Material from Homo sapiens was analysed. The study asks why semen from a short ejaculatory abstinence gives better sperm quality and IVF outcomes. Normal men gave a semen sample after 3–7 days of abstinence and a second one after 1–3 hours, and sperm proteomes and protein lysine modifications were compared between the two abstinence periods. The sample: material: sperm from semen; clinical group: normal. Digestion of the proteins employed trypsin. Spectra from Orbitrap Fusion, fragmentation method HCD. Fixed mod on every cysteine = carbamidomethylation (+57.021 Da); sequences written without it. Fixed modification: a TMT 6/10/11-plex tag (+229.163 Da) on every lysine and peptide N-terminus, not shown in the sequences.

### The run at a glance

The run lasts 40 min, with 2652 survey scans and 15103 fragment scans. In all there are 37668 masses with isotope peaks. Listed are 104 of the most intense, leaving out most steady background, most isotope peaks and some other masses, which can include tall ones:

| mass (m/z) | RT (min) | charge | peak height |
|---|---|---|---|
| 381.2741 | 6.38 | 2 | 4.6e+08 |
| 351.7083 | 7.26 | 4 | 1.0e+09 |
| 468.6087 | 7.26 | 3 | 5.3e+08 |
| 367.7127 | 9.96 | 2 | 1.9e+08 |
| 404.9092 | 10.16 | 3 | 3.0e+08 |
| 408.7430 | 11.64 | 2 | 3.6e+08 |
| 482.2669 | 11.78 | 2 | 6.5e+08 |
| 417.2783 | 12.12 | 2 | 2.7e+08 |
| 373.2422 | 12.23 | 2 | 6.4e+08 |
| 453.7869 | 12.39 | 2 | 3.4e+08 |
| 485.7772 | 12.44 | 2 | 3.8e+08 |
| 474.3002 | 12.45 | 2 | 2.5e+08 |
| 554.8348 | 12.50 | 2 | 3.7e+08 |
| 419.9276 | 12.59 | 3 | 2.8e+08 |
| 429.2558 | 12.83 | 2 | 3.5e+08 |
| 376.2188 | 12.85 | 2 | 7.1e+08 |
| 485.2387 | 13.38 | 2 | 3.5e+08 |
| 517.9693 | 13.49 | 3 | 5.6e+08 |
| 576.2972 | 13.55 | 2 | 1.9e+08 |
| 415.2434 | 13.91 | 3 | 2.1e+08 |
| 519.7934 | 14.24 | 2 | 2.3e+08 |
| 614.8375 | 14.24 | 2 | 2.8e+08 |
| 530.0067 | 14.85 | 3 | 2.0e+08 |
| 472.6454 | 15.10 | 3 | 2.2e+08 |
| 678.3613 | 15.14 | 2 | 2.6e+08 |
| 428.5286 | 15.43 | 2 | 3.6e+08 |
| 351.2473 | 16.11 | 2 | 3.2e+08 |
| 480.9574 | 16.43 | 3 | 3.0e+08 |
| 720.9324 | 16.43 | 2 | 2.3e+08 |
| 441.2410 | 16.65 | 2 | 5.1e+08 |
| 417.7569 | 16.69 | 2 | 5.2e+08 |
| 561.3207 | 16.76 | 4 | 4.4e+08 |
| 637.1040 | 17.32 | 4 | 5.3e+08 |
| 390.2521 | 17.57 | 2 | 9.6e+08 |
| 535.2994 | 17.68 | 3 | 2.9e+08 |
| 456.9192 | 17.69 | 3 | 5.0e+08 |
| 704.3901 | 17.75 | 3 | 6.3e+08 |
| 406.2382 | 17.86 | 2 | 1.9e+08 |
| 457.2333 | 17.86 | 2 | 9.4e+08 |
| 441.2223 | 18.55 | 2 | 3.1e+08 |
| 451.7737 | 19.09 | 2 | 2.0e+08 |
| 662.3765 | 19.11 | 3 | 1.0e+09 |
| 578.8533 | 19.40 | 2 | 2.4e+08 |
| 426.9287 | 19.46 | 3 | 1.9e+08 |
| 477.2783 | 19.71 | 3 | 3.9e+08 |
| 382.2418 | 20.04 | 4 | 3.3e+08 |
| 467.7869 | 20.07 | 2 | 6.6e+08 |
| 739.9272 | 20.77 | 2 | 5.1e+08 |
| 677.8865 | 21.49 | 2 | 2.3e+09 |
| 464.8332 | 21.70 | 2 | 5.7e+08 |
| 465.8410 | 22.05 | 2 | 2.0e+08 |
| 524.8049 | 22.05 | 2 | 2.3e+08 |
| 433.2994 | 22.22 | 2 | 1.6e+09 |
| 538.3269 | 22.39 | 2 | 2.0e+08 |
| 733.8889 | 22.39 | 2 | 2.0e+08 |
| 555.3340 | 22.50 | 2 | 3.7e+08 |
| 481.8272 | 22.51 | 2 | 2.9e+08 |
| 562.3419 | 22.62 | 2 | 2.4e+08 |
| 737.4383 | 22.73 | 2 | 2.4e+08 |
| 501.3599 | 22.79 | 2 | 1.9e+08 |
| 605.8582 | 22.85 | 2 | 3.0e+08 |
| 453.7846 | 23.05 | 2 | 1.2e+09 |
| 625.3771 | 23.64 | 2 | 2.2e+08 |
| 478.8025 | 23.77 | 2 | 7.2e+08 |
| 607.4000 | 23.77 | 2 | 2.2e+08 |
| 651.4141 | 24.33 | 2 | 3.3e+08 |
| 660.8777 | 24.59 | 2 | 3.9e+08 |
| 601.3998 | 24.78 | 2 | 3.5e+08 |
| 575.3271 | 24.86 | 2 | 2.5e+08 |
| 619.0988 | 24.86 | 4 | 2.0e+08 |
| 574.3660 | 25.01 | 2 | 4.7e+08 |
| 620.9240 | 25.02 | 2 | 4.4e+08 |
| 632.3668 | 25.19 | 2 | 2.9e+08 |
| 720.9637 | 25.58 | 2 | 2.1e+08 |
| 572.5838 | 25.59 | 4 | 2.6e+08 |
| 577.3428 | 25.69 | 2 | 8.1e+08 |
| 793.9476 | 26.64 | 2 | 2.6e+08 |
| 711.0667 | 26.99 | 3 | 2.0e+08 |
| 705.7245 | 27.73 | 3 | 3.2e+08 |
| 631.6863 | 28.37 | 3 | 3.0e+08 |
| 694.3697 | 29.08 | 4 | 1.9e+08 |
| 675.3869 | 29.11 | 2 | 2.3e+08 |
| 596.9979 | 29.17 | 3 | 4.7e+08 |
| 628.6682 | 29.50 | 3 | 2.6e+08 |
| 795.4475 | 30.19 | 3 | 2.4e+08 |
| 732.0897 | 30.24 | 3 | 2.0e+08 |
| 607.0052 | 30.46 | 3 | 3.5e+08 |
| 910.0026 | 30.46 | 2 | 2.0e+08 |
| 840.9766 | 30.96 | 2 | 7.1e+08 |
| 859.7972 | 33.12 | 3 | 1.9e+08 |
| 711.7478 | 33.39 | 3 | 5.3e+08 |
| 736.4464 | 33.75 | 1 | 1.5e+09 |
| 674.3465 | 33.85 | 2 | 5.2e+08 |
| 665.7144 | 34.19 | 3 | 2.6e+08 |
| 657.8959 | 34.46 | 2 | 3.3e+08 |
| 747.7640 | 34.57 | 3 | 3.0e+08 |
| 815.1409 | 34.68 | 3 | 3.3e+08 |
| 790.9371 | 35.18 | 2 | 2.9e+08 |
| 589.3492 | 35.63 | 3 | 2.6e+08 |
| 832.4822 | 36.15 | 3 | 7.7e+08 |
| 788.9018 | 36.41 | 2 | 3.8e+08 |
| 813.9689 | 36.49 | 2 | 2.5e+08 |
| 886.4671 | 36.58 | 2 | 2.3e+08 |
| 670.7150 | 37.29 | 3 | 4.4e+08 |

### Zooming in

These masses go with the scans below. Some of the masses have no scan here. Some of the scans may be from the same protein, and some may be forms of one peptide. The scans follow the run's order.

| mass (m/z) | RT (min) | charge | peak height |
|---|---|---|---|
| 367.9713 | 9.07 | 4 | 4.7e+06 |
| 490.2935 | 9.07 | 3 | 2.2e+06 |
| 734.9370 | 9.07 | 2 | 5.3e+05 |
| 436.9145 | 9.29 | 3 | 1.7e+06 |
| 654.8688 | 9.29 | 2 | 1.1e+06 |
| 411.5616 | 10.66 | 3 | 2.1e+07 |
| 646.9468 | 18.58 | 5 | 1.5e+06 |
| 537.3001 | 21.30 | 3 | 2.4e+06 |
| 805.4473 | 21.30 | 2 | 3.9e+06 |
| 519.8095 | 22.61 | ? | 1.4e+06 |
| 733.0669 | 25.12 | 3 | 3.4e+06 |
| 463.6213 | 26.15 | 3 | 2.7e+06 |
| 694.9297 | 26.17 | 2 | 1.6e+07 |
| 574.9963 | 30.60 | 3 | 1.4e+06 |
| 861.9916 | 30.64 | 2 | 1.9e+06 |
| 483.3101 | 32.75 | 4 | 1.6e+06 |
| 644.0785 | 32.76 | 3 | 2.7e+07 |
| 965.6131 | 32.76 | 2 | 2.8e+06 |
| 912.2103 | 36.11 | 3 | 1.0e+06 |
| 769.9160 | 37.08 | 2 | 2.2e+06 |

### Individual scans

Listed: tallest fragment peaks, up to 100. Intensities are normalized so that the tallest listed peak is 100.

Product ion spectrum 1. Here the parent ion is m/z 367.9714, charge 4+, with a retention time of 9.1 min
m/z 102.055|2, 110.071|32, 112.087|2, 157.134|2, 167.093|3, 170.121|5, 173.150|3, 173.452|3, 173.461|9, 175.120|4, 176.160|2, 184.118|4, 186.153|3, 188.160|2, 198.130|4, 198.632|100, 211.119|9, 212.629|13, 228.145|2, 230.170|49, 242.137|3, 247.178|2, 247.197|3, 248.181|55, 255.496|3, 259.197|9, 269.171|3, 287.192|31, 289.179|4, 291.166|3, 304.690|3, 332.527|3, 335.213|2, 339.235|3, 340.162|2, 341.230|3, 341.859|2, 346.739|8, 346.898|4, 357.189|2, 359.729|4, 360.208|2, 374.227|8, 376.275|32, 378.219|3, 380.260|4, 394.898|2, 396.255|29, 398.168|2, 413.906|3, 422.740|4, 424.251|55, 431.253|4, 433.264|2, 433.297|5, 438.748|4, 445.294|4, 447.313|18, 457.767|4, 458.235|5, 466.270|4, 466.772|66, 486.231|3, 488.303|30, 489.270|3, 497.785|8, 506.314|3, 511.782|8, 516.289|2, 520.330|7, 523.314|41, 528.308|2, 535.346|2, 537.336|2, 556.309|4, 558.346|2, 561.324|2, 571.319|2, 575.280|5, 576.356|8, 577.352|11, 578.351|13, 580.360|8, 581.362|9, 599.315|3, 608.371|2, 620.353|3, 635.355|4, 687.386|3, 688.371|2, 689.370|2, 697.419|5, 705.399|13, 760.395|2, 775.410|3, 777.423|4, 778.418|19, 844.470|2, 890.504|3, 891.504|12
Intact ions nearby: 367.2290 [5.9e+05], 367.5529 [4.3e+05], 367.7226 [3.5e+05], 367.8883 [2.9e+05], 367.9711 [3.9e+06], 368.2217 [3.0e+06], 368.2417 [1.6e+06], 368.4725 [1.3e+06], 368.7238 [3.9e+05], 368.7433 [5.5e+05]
Top hit: GHIAREEAK (confident)
Source protein: Sperm surface protein Sp17 (SPA17, Q15506)
Assignments: 102.055 [E immonium], 110.071 [H immonium], 112.087 [R-NH3 immonium], 212.629 [b2++], 228.145 [internal-AR], 230.170 [cleaved tag], 255.496 [b5+++], 259.197 [a1], 269.171 [b3++], 287.192 [b1], 304.690 [b4++], 341.230 [internal-IAR], 357.189 [internal-ARE], 374.227 [b5-NH3++], 376.275 [y1], 394.898 [y8+++], 396.255 [a2], 422.740 [y5-NH3++], 424.251 [b2], 431.253 [y5++], 438.748 [b6-NH3++], 447.313 [y2], 457.767 [y6-H2O++], 466.772 [y6++], 486.231 [internal-AREE], 511.782 [b7++], 523.314 [y7++], 537.336 [b3], 558.346 [y3-H2O], 576.356 [y3], 608.371 [b4], 687.386 [y4-H2O], 688.371 [y4-NH3], 705.399 [y4], 844.470 [y5-NH3]

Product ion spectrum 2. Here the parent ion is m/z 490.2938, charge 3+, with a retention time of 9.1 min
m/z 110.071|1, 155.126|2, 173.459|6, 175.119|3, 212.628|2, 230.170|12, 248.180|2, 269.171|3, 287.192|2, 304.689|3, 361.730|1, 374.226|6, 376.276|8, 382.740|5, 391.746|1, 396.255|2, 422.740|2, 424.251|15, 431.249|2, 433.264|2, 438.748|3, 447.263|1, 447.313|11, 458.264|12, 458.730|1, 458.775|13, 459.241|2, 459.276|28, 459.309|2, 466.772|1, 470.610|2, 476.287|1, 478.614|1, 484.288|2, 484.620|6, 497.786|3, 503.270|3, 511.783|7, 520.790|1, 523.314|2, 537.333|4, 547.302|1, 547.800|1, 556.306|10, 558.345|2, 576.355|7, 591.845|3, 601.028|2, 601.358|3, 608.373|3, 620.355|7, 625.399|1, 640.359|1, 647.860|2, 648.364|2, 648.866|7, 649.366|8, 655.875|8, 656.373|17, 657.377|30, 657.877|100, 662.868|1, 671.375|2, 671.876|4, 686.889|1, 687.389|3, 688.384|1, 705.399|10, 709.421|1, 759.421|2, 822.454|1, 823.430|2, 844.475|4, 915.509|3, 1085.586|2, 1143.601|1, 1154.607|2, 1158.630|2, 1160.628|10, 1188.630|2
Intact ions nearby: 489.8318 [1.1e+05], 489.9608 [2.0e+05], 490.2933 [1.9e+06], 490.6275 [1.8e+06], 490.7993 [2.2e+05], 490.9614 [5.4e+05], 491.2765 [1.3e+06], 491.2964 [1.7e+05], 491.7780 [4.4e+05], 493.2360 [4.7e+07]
Same neutral mass as scan 1, at another charge and at about the same time. The peaks in common include scan 1's b7++, y1, y2, y3, y4, y5++, y6++ and y7++.
Top hit: GHIAREEAK (confident)
Source protein: Sperm surface protein Sp17 (SPA17, Q15506)
Assignments: 110.071 [H immonium], 212.628 [b2++], 230.170 [cleaved tag], 269.171 [b3++], 287.192 [b1], 304.689 [b4++], 374.226 [b5-NH3++], 376.276 [y1], 382.740 [b5++], 396.255 [a2], 422.740 [y5-NH3++], 424.251 [b2], 431.249 [y5++], 438.748 [b6-NH3++], 447.263 [b6++], 447.313 [y2], 466.772 [y6++], 484.288 [precursor-H2O+++], 484.620 [precursor-NH3+++], 503.270 [b7-NH3++], 511.783 [b7++], 523.314 [y7++], 537.333 [b3], 547.302 [b8++], 547.800 [b8++ iso1], 558.345 [y3-H2O], 576.355 [y3], 591.845 [y8++], 608.373 [b4], 687.389 [y4-H2O], 705.399 [y4], 844.475 [y5-NH3], 915.509 [y6-NH3]

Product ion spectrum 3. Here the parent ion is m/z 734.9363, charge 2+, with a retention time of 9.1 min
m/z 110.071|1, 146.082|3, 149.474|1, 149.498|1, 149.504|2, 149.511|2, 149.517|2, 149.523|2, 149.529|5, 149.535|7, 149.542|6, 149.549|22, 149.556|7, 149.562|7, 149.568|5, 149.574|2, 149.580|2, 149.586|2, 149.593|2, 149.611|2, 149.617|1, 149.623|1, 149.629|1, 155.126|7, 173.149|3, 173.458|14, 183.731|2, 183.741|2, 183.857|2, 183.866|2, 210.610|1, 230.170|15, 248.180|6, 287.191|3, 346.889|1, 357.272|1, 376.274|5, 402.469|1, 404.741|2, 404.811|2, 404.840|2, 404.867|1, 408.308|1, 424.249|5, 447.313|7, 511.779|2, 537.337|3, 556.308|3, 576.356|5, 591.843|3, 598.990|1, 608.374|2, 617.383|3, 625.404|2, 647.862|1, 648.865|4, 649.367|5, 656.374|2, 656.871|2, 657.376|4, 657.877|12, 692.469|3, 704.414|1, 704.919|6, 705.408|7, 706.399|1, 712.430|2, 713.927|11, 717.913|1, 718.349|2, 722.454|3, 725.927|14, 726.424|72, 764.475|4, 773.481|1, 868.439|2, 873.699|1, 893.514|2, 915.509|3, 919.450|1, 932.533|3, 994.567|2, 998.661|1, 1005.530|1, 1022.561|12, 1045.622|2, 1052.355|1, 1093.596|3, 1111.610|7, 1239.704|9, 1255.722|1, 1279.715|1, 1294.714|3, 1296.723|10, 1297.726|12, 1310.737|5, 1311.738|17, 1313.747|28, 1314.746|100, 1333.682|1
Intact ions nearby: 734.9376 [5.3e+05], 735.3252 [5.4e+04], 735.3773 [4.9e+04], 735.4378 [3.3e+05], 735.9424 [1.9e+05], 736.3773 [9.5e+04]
The same neutral mass as scan 2, at another charge and at about the same time. The peaks in common include that scan's b3, b4, b7++, y1, y2, y3, y4 and y8++.
Top hit: GHIAREEAK (confident)
Source protein: Sperm surface protein Sp17 (SPA17, Q15506)
Assignments: 110.071 [H immonium], 230.170 [cleaved tag], 287.191 [b1], 376.274 [y1], 424.249 [b2], 447.313 [y2], 511.779 [b7++], 537.337 [b3], 576.356 [y3], 591.843 [y8++], 608.374 [b4], 705.408 [y4], 725.927 [precursor-H2O++], 726.424 [precursor-NH3++], 764.475 [b5], 893.514 [b6], 915.509 [y6-NH3], 932.533 [y6], 994.567 [a7], 1005.530 [b7-NH3], 1022.561 [b7], 1045.622 [y7], 1093.596 [b8]

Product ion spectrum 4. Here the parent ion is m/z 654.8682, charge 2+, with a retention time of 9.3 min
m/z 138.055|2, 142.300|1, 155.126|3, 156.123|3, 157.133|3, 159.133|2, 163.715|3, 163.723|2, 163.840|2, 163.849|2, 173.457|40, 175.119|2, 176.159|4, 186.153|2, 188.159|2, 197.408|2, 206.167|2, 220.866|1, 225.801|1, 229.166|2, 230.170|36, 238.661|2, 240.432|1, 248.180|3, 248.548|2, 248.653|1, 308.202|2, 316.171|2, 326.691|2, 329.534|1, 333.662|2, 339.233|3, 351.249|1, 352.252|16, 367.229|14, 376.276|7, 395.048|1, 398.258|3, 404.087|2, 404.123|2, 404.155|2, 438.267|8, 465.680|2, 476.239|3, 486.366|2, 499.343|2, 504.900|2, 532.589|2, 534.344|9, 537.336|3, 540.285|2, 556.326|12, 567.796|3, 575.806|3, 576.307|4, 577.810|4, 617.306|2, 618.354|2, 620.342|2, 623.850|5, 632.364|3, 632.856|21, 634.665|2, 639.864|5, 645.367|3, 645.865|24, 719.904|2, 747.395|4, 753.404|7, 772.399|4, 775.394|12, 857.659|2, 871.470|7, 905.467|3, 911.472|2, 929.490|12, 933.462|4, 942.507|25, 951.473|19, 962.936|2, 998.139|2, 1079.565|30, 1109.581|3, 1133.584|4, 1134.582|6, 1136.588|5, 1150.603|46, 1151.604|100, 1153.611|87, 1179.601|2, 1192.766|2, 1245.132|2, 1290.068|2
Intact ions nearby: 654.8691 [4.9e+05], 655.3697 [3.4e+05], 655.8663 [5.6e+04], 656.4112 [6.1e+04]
Top hit: HAVSEGTK, carrying a sodium ion in place of a proton (+21.982 Da) at an undetermined site (probable)
Source protein: Histone H2B type 1-A (H2BC1, Q96A08) (or a close relative)
Assignments: 230.170 [cleaved tag], 339.233 [a1], 367.229 [b1], 376.276 [y1], 438.267 [b2], 534.344 [y3], 537.336 [b3], 645.865 [precursor-H2O++], 747.395 [a5], 772.399 [y5], 775.394 [b5], 871.470 [y6], 905.467 [a7], 933.462 [b7], 942.507 [y7]

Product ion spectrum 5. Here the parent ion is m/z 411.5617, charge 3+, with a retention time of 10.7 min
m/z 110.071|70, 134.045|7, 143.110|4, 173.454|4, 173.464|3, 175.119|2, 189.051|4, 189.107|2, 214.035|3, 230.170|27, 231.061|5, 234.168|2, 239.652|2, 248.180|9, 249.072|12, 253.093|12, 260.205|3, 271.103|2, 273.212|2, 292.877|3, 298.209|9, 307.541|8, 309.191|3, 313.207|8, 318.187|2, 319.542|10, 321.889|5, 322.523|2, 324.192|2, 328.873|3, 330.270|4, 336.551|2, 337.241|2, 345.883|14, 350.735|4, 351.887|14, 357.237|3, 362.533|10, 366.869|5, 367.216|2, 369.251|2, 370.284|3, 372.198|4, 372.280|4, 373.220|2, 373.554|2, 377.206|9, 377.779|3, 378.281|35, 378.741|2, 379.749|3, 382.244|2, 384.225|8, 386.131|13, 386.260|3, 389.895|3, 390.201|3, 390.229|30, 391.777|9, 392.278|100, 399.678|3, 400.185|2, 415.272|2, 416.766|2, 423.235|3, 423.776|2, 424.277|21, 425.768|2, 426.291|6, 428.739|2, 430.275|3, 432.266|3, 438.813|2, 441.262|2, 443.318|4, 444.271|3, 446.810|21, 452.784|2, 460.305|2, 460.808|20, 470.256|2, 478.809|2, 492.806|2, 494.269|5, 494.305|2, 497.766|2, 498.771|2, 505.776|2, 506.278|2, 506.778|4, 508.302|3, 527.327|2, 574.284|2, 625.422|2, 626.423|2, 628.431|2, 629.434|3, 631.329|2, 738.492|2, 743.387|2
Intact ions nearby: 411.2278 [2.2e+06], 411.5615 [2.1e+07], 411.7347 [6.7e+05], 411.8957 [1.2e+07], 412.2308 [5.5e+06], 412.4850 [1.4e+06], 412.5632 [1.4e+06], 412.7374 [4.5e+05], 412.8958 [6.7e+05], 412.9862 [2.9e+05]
Top hit: unknown

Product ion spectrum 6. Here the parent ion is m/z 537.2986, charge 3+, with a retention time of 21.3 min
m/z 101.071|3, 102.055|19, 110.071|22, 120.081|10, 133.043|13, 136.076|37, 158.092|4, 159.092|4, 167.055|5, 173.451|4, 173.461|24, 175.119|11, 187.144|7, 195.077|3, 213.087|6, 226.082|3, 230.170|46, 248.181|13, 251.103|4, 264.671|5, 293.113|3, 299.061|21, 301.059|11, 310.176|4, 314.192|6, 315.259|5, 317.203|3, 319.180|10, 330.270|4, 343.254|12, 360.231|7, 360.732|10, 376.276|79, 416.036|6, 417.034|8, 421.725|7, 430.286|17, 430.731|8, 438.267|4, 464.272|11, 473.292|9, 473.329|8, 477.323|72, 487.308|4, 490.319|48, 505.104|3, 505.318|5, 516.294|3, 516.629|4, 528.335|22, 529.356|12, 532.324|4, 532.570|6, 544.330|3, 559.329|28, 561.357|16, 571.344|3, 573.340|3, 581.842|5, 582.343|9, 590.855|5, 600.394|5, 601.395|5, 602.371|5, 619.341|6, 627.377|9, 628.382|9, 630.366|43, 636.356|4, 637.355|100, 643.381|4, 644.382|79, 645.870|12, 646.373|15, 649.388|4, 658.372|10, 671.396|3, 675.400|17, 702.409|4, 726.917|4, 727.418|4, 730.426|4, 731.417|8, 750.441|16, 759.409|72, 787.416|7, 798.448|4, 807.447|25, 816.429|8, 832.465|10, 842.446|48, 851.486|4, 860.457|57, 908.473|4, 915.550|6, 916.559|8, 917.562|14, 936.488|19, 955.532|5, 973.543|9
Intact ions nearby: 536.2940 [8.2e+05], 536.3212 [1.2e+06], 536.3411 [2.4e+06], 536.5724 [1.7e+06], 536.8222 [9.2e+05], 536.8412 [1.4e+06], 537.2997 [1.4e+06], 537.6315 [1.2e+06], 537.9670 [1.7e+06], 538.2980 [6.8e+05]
Top hit: ISEAETLCTK (confident)
Source protein: Superkiller complex protein 3 (SKIC3, Q6PGP7)
Assignments: 102.055 [E immonium], 133.043 [C(cam) immonium], 230.170 [cleaved tag], 310.176 [y3-H2O++], 315.259 [a1], 319.180 [y3++], 343.254 [b1], 376.276 [y1], 430.286 [b2], 477.323 [y2], 559.329 [b3], 602.371 [a4], 619.341 [y3-H2O], 630.366 [b4], 637.355 [y3], 731.417 [a5], 750.441 [y4], 759.409 [b5], 832.465 [a6], 842.446 [b6-H2O], 851.486 [y5], 860.457 [b6], 955.532 [b7-H2O], 973.543 [b7]

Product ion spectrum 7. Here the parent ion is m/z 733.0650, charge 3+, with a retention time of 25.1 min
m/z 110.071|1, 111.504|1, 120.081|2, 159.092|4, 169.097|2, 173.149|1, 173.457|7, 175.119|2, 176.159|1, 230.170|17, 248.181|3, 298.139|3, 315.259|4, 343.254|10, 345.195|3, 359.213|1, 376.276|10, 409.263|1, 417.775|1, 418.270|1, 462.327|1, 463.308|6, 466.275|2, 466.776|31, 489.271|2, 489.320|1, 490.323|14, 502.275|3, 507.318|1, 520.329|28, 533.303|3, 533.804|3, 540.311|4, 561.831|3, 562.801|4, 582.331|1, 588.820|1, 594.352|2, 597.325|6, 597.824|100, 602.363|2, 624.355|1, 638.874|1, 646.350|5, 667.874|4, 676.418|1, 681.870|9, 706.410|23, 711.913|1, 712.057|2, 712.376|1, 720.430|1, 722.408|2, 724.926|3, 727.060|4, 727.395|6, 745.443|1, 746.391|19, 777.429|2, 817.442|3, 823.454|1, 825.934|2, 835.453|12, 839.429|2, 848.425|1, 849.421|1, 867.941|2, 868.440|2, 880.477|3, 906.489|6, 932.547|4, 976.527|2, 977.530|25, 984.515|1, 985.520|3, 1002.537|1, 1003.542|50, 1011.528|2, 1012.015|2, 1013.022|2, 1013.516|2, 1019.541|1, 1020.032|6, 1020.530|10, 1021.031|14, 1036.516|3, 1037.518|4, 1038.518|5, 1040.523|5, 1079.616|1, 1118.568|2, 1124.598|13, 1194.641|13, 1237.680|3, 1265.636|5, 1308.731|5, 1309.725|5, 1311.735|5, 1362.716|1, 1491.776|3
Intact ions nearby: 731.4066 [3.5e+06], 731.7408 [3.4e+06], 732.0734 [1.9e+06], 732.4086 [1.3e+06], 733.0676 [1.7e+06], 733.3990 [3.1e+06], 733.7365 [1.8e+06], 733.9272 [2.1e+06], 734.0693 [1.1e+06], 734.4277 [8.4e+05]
Top hit: EKTN(deam)FDPAEWGSK (confident)
Source protein: Sperm surface protein Sp17 (SPA17, Q15506)
Assignments: 120.081 [F immonium], 159.092 [W immonium], 169.097 [internal-PA], 230.170 [cleaved tag], 298.139 [internal-PAE], 345.195 [y4-NH3++], 359.213 [b1], 376.276 [y1], 409.263 [b3++], 463.308 [y2], 466.776 [b4++], 502.275 [y7++], 520.329 [y3], 540.311 [b5++], 588.820 [b6-H2O++], 597.824 [b6++], 646.350 [b7++], 681.870 [b8++], 706.410 [y4], 727.060 [precursor-H2O+++], 727.395 [precursor-NH3+++], 746.391 [b9++], 817.442 [y5-H2O], 835.453 [y5], 839.429 [b10++], 867.941 [b11++], 868.440 [b11++ iso1], 906.489 [y6], 932.547 [b4], 1003.542 [y7], 1079.616 [b5], 1118.568 [y8], 1194.641 [b6], 1265.636 [y9], 1491.776 [b9]

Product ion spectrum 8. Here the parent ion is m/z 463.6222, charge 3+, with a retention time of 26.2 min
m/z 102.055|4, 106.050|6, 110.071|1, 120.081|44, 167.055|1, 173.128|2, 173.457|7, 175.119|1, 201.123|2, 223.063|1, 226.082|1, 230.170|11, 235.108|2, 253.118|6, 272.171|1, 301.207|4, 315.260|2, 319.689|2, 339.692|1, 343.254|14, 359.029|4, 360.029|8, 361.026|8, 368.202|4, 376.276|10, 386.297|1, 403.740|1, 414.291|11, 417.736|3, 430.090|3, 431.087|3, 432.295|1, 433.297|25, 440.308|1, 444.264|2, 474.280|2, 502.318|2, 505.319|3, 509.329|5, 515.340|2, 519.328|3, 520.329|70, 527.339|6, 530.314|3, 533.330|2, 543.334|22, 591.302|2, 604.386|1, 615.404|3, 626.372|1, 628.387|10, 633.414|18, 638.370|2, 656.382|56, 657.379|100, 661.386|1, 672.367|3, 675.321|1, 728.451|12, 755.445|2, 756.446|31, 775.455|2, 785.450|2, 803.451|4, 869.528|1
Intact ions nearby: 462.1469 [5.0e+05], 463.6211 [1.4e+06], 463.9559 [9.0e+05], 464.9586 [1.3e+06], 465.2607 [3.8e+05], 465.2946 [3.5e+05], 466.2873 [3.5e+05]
Top hit: ALENVLSGK (confident)
Source protein: NADH dehydrogenase [ubiquinone] 1 alpha subcomplex subunit 2 (NDUFA2, O43678)
Assignments: 102.055 [E immonium], 173.128 [internal-LS-CO], 201.123 [internal-LS], 230.170 [cleaved tag], 301.207 [b1], 376.276 [y1], 386.297 [a2], 414.291 [b2], 433.297 [y2], 502.318 [y3-H2O], 515.340 [a3], 520.329 [y3], 543.334 [b3], 615.404 [y4-H2O], 633.414 [y4], 657.379 [b4], 728.451 [a5], 756.446 [b5], 869.528 [b6]

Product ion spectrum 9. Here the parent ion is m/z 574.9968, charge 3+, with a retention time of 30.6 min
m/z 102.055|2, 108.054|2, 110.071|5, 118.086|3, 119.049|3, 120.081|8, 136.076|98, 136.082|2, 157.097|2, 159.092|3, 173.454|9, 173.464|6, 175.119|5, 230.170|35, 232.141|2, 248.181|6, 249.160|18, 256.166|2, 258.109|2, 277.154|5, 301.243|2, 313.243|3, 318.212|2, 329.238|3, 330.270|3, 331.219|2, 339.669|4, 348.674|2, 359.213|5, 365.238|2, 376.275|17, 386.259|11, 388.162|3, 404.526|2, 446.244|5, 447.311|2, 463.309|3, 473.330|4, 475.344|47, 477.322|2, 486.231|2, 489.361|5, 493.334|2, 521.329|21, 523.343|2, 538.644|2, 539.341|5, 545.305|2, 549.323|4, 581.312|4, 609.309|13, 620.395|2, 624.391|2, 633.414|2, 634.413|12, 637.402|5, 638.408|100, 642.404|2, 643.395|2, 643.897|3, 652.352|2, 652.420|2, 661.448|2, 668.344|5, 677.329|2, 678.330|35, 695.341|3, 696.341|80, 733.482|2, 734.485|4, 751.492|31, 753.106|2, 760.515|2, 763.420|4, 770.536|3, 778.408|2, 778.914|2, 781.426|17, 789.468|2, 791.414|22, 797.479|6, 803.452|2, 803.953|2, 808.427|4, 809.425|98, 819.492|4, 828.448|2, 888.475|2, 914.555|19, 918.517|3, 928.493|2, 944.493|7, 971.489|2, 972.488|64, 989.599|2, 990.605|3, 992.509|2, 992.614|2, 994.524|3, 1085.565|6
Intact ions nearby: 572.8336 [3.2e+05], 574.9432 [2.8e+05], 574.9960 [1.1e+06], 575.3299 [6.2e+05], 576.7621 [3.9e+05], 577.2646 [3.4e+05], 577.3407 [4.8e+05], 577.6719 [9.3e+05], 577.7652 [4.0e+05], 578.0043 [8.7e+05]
Top hit: ESYSIYIYKV (confident)
Source protein: Histone H2B type 1-A (H2BC1, Q96A08)
Assignments: 102.055 [E immonium], 118.086 [y1], 136.076 [Y immonium], 230.170 [cleaved tag], 249.160 [internal-IY-CO], 277.154 [internal-IY], 331.219 [a1], 359.213 [b1], 446.244 [b2], 475.344 [y2], 493.334 [internal-YK-CO], 521.329 [internal-YK], 549.323 [y7-NH3++], 581.312 [a3], 609.309 [b3], 620.395 [y3-H2O], 634.413 [internal-IYK], 638.408 [y3], 668.344 [a4], 678.330 [b4-H2O], 696.341 [b4], 733.482 [y4-H2O], 751.492 [y4], 781.426 [a5], 791.414 [b5-H2O], 797.479 [internal-YIYK], 803.452 [b9++], 803.953 [b9++ iso1], 809.425 [b5], 914.555 [y5], 944.493 [a6], 972.488 [b6], 1085.565 [b7]

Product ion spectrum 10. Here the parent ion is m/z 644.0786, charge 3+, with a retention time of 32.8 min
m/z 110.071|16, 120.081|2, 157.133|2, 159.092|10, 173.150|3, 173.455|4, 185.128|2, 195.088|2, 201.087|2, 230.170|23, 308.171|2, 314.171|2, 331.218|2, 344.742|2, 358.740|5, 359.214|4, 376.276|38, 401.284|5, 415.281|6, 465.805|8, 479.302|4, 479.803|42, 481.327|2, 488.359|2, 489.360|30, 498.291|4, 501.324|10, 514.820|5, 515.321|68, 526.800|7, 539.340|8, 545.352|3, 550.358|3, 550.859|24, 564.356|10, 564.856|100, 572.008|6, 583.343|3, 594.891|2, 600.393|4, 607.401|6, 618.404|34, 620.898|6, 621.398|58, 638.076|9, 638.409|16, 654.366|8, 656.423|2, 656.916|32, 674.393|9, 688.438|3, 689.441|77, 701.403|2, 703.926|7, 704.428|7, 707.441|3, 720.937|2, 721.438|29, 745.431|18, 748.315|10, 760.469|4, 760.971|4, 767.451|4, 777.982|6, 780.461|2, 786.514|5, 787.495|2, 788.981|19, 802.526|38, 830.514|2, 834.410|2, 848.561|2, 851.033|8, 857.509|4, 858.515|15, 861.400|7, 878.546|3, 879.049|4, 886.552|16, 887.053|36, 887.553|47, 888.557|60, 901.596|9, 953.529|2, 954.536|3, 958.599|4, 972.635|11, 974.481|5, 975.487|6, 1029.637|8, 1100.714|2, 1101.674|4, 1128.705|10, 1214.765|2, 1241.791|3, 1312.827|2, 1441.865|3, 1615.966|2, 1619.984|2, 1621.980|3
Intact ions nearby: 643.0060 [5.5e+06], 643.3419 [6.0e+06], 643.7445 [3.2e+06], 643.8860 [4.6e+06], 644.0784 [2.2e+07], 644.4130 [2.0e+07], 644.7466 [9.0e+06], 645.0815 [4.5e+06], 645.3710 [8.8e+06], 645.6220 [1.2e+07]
Top hit: EKLEAVIAELK (confident)
Source protein: Thioredoxin domain-containing protein 2 (TXNDC2, Q86VQ3)
Assignments: 157.133 [internal-IA-CO], 185.128 [internal-IA], 201.087 [internal-EA], 230.170 [cleaved tag], 314.171 [internal-LEA], 331.218 [a1], 358.740 [b2++], 359.214 [b1], 376.276 [y1], 415.281 [b3++], 479.803 [b4++], 489.360 [y2], 515.321 [b5++], 564.856 [b6++], 600.393 [y3-H2O], 618.404 [y3], 621.398 [b7++], 638.076 [precursor-H2O+++], 638.409 [precursor-NH3+++], 656.916 [b8++], 689.441 [y4], 721.438 [b9++], 777.982 [b10++], 786.514 [y10++], 802.526 [y5], 901.596 [y6], 958.599 [b4], 972.635 [y7], 1029.637 [b5], 1100.714 [a6], 1101.674 [y8], 1128.705 [b6], 1214.765 [y9], 1241.791 [b7], 1312.827 [b8], 1441.865 [b9]

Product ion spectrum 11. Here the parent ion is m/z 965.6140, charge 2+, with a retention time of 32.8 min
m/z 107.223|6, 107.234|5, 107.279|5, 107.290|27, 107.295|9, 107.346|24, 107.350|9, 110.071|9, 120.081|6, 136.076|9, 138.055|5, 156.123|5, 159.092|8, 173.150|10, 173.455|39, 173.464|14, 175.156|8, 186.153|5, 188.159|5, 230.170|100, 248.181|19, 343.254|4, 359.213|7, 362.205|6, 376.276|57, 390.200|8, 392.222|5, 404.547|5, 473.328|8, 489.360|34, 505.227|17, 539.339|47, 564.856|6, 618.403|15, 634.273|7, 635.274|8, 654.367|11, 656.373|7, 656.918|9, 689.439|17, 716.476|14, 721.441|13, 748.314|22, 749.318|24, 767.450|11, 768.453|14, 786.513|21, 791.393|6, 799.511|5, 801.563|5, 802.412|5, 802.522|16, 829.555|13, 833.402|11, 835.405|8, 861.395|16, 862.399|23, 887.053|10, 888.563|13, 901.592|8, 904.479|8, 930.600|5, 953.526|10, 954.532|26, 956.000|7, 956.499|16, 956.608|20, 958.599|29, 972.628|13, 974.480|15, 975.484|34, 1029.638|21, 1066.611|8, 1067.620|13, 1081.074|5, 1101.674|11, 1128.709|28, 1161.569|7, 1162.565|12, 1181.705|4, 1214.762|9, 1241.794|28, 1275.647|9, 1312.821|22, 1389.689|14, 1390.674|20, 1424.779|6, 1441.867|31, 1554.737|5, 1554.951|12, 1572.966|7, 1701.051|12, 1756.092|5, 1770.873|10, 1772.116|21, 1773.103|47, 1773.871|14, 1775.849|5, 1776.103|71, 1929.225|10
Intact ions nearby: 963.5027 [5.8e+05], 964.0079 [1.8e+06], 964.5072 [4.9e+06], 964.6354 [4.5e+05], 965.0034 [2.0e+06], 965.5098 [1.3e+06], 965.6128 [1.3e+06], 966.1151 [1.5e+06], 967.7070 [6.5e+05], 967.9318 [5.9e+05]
Same neutral mass as scan 10, at another charge and at about the same time. Shared peaks include scan 10's y3, y4, y5, y6, y7, y8, y9 and y10++.
Top hit: EKLEAVIAELK (confident)
Source protein: Thioredoxin domain-containing protein 2 (TXNDC2, Q86VQ3)
Assignments: 230.170 [cleaved tag], 359.213 [b1], 376.276 [y1], 489.360 [y2], 564.856 [b6++], 618.403 [y3], 656.918 [b8++], 689.439 [y4], 716.476 [b2], 721.441 [b9++], 786.513 [y10++], 801.563 [a3], 802.522 [y5], 829.555 [b3], 901.592 [y6], 930.600 [a4], 956.608 [precursor-H2O++], 958.599 [b4], 972.628 [y7], 1029.638 [b5], 1101.674 [y8], 1128.709 [b6], 1214.762 [y9], 1241.794 [b7], 1312.821 [b8], 1441.867 [b9], 1554.951 [b10]

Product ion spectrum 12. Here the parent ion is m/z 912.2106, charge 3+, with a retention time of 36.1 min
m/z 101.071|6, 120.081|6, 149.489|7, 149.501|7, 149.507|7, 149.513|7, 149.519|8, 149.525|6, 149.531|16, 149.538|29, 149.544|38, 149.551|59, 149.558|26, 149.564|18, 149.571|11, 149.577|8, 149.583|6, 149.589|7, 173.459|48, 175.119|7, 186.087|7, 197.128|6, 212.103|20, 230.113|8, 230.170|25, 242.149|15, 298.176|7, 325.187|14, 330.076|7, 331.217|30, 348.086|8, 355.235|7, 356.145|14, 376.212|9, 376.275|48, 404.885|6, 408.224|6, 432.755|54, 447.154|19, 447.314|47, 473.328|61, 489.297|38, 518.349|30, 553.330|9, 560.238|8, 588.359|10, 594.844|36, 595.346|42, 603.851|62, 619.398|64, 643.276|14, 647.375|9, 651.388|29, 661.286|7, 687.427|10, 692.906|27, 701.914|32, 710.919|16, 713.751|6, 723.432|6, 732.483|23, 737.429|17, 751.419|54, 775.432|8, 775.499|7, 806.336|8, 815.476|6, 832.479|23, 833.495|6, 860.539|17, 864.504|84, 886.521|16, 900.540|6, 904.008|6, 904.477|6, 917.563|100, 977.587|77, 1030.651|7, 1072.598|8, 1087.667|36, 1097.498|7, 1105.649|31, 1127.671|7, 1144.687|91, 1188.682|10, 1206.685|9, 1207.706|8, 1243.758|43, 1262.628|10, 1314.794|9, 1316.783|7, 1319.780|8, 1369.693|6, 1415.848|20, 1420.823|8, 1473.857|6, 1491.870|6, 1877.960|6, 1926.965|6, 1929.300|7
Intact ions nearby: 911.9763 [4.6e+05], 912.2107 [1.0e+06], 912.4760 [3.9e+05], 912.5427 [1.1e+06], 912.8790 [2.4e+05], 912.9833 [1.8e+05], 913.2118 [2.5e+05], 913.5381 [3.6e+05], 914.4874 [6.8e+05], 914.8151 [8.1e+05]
Top hit: TPPPELLQTLTAVGGIGQLTAAK (confident)
Source protein: Huntingtin (HTT, P42858)
Assignments: 101.071 [Q immonium], 186.087 [internal-GQ], 212.103 [internal-QT-H2O], 230.113 [internal-QT], 230.170 [cleaved tag], 242.149 [internal-LQ], 331.217 [b1], 355.235 [internal-LLQ], 376.275 [y1], 447.314 [y2], 518.349 [y3], 619.398 [y4], 647.375 [internal-PPPELL], 732.483 [y5], 751.419 [b5], 860.539 [y6], 864.504 [b6], 900.540 [y7-NH3], 917.563 [y7], 977.587 [b7], 1030.651 [y8], 1087.667 [y9], 1105.649 [b8], 1127.671 [y10-NH3], 1144.687 [y10], 1188.682 [b9-H2O], 1206.685 [b9], 1243.758 [y11], 1314.794 [y12], 1319.780 [b10], 1415.848 [y13], 1420.823 [b11], 1473.857 [b12-H2O], 1491.870 [b12]

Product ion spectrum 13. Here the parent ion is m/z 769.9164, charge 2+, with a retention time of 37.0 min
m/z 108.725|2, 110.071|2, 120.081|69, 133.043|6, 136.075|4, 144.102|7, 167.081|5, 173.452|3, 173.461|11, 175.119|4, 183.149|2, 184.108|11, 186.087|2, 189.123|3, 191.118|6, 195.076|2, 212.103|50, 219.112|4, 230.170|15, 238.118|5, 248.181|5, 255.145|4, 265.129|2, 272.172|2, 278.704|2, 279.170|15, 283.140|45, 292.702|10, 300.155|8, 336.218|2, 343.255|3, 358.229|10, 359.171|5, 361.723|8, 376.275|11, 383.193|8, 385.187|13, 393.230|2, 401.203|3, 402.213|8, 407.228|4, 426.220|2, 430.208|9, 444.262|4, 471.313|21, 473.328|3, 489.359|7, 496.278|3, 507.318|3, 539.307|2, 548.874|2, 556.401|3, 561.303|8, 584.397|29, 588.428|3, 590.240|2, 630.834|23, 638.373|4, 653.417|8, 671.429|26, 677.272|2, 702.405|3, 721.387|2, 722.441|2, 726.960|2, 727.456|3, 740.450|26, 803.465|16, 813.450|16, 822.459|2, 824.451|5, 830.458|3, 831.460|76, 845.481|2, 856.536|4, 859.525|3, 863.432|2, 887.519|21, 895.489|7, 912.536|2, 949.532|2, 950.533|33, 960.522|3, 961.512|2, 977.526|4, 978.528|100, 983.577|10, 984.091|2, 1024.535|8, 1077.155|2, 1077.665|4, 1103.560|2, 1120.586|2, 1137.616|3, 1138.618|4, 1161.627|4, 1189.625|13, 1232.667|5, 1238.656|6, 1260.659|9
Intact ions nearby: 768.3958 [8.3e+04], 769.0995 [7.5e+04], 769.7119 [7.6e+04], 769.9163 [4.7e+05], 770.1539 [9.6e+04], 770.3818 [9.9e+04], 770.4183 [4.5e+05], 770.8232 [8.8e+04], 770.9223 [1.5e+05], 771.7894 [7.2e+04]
Top hit: QLLSCFPNAFL (confident)
Source protein: N-acetyllactosaminide beta-1,6-N-acetylglucosaminyl-transferase (GCNT2, Q8N0V5)
Assignments: 120.081 [F immonium], 133.043 [C(cam) immonium], 184.108 [internal-PN-CO], 186.087 [internal-NA], 191.118 [internal-AF-CO], 212.103 [internal-PN], 219.112 [internal-AF], 230.170 [cleaved tag], 279.170 [y2], 283.140 [internal-PNA], 358.229 [b1], 359.171 [internal-FPN], 430.208 [internal-FPNA], 471.313 [b2], 556.401 [a3], 561.303 [y5], 584.397 [b3], 653.417 [b4-H2O], 671.429 [b4], 803.465 [a5], 813.450 [b5-H2O], 831.460 [b5], 950.533 [a6], 960.522 [b6-H2O], 978.528 [b6], 1161.627 [a8], 1189.625 [b8], 1232.667 [a9], 1260.659 [b9]

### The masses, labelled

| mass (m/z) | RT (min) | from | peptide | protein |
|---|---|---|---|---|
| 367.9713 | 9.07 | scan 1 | GHIAREEAK | SPA17 |
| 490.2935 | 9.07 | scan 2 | GHIAREEAK | SPA17 |
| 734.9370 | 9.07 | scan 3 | GHIAREEAK | SPA17 |
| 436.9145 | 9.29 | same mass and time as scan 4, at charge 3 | HAVSEGTK + a sodium ion in place of a proton (+21.982 Da) (site open) | H2BC1 (or a close relative) |
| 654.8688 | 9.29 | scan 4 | HAVSEGTK, carrying a sodium ion in place of a proton (+21.982 Da) at an undetermined site | H2BC1 (or a close relative) |
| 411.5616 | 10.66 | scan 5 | not assigned | - |
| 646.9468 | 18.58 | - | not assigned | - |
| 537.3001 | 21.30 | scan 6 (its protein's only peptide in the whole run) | ISEAETLCTK | SKIC3 (rests on one peptide) |
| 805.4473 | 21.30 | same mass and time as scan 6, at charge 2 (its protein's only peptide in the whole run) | ISEAETLCTK | SKIC3 (rests on one peptide) |
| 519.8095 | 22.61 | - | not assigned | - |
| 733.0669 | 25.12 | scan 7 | EKTN(deam)FDPAEWGSK | SPA17 |
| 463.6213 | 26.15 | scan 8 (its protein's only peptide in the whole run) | ALENVLSGK | NDUFA2 (rests on one peptide) |
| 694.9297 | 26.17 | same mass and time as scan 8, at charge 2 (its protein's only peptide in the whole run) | ALENVLSGK | NDUFA2 (rests on one peptide) |
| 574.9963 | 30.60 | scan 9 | ESYSIYIYKV | H2BC1 |
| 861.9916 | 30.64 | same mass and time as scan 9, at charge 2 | ESYSIYIYKV | H2BC1 |
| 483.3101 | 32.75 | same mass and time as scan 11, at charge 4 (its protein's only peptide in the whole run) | EKLEAVIAELK | TXNDC2 (rests on one peptide) |
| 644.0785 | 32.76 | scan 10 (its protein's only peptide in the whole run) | EKLEAVIAELK | TXNDC2 (rests on one peptide) |
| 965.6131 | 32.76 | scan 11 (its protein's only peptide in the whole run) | EKLEAVIAELK | TXNDC2 (rests on one peptide) |
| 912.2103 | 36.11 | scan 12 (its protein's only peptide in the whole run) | TPPPELLQTLTAVGGIGQLTAAK | HTT (rests on one peptide) |
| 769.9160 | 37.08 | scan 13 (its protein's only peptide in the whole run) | QLLSCFPNAFL | GCNT2 (rests on one peptide) |

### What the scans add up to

- Scans 1, 2, 3 and 7: 2 peptides of Sperm surface protein Sp17 (SPA17, Q15506). These scans cover residues 51-63 and 127-135 of its 151 residues.
- Scans 4 and 9: 2 peptides of Histone H2B type 1-A (H2BC1, Q96A08). These scans cover residues 37-46 and 111-118 of its 127 residues. 1 of the peptides could also come from a close relative.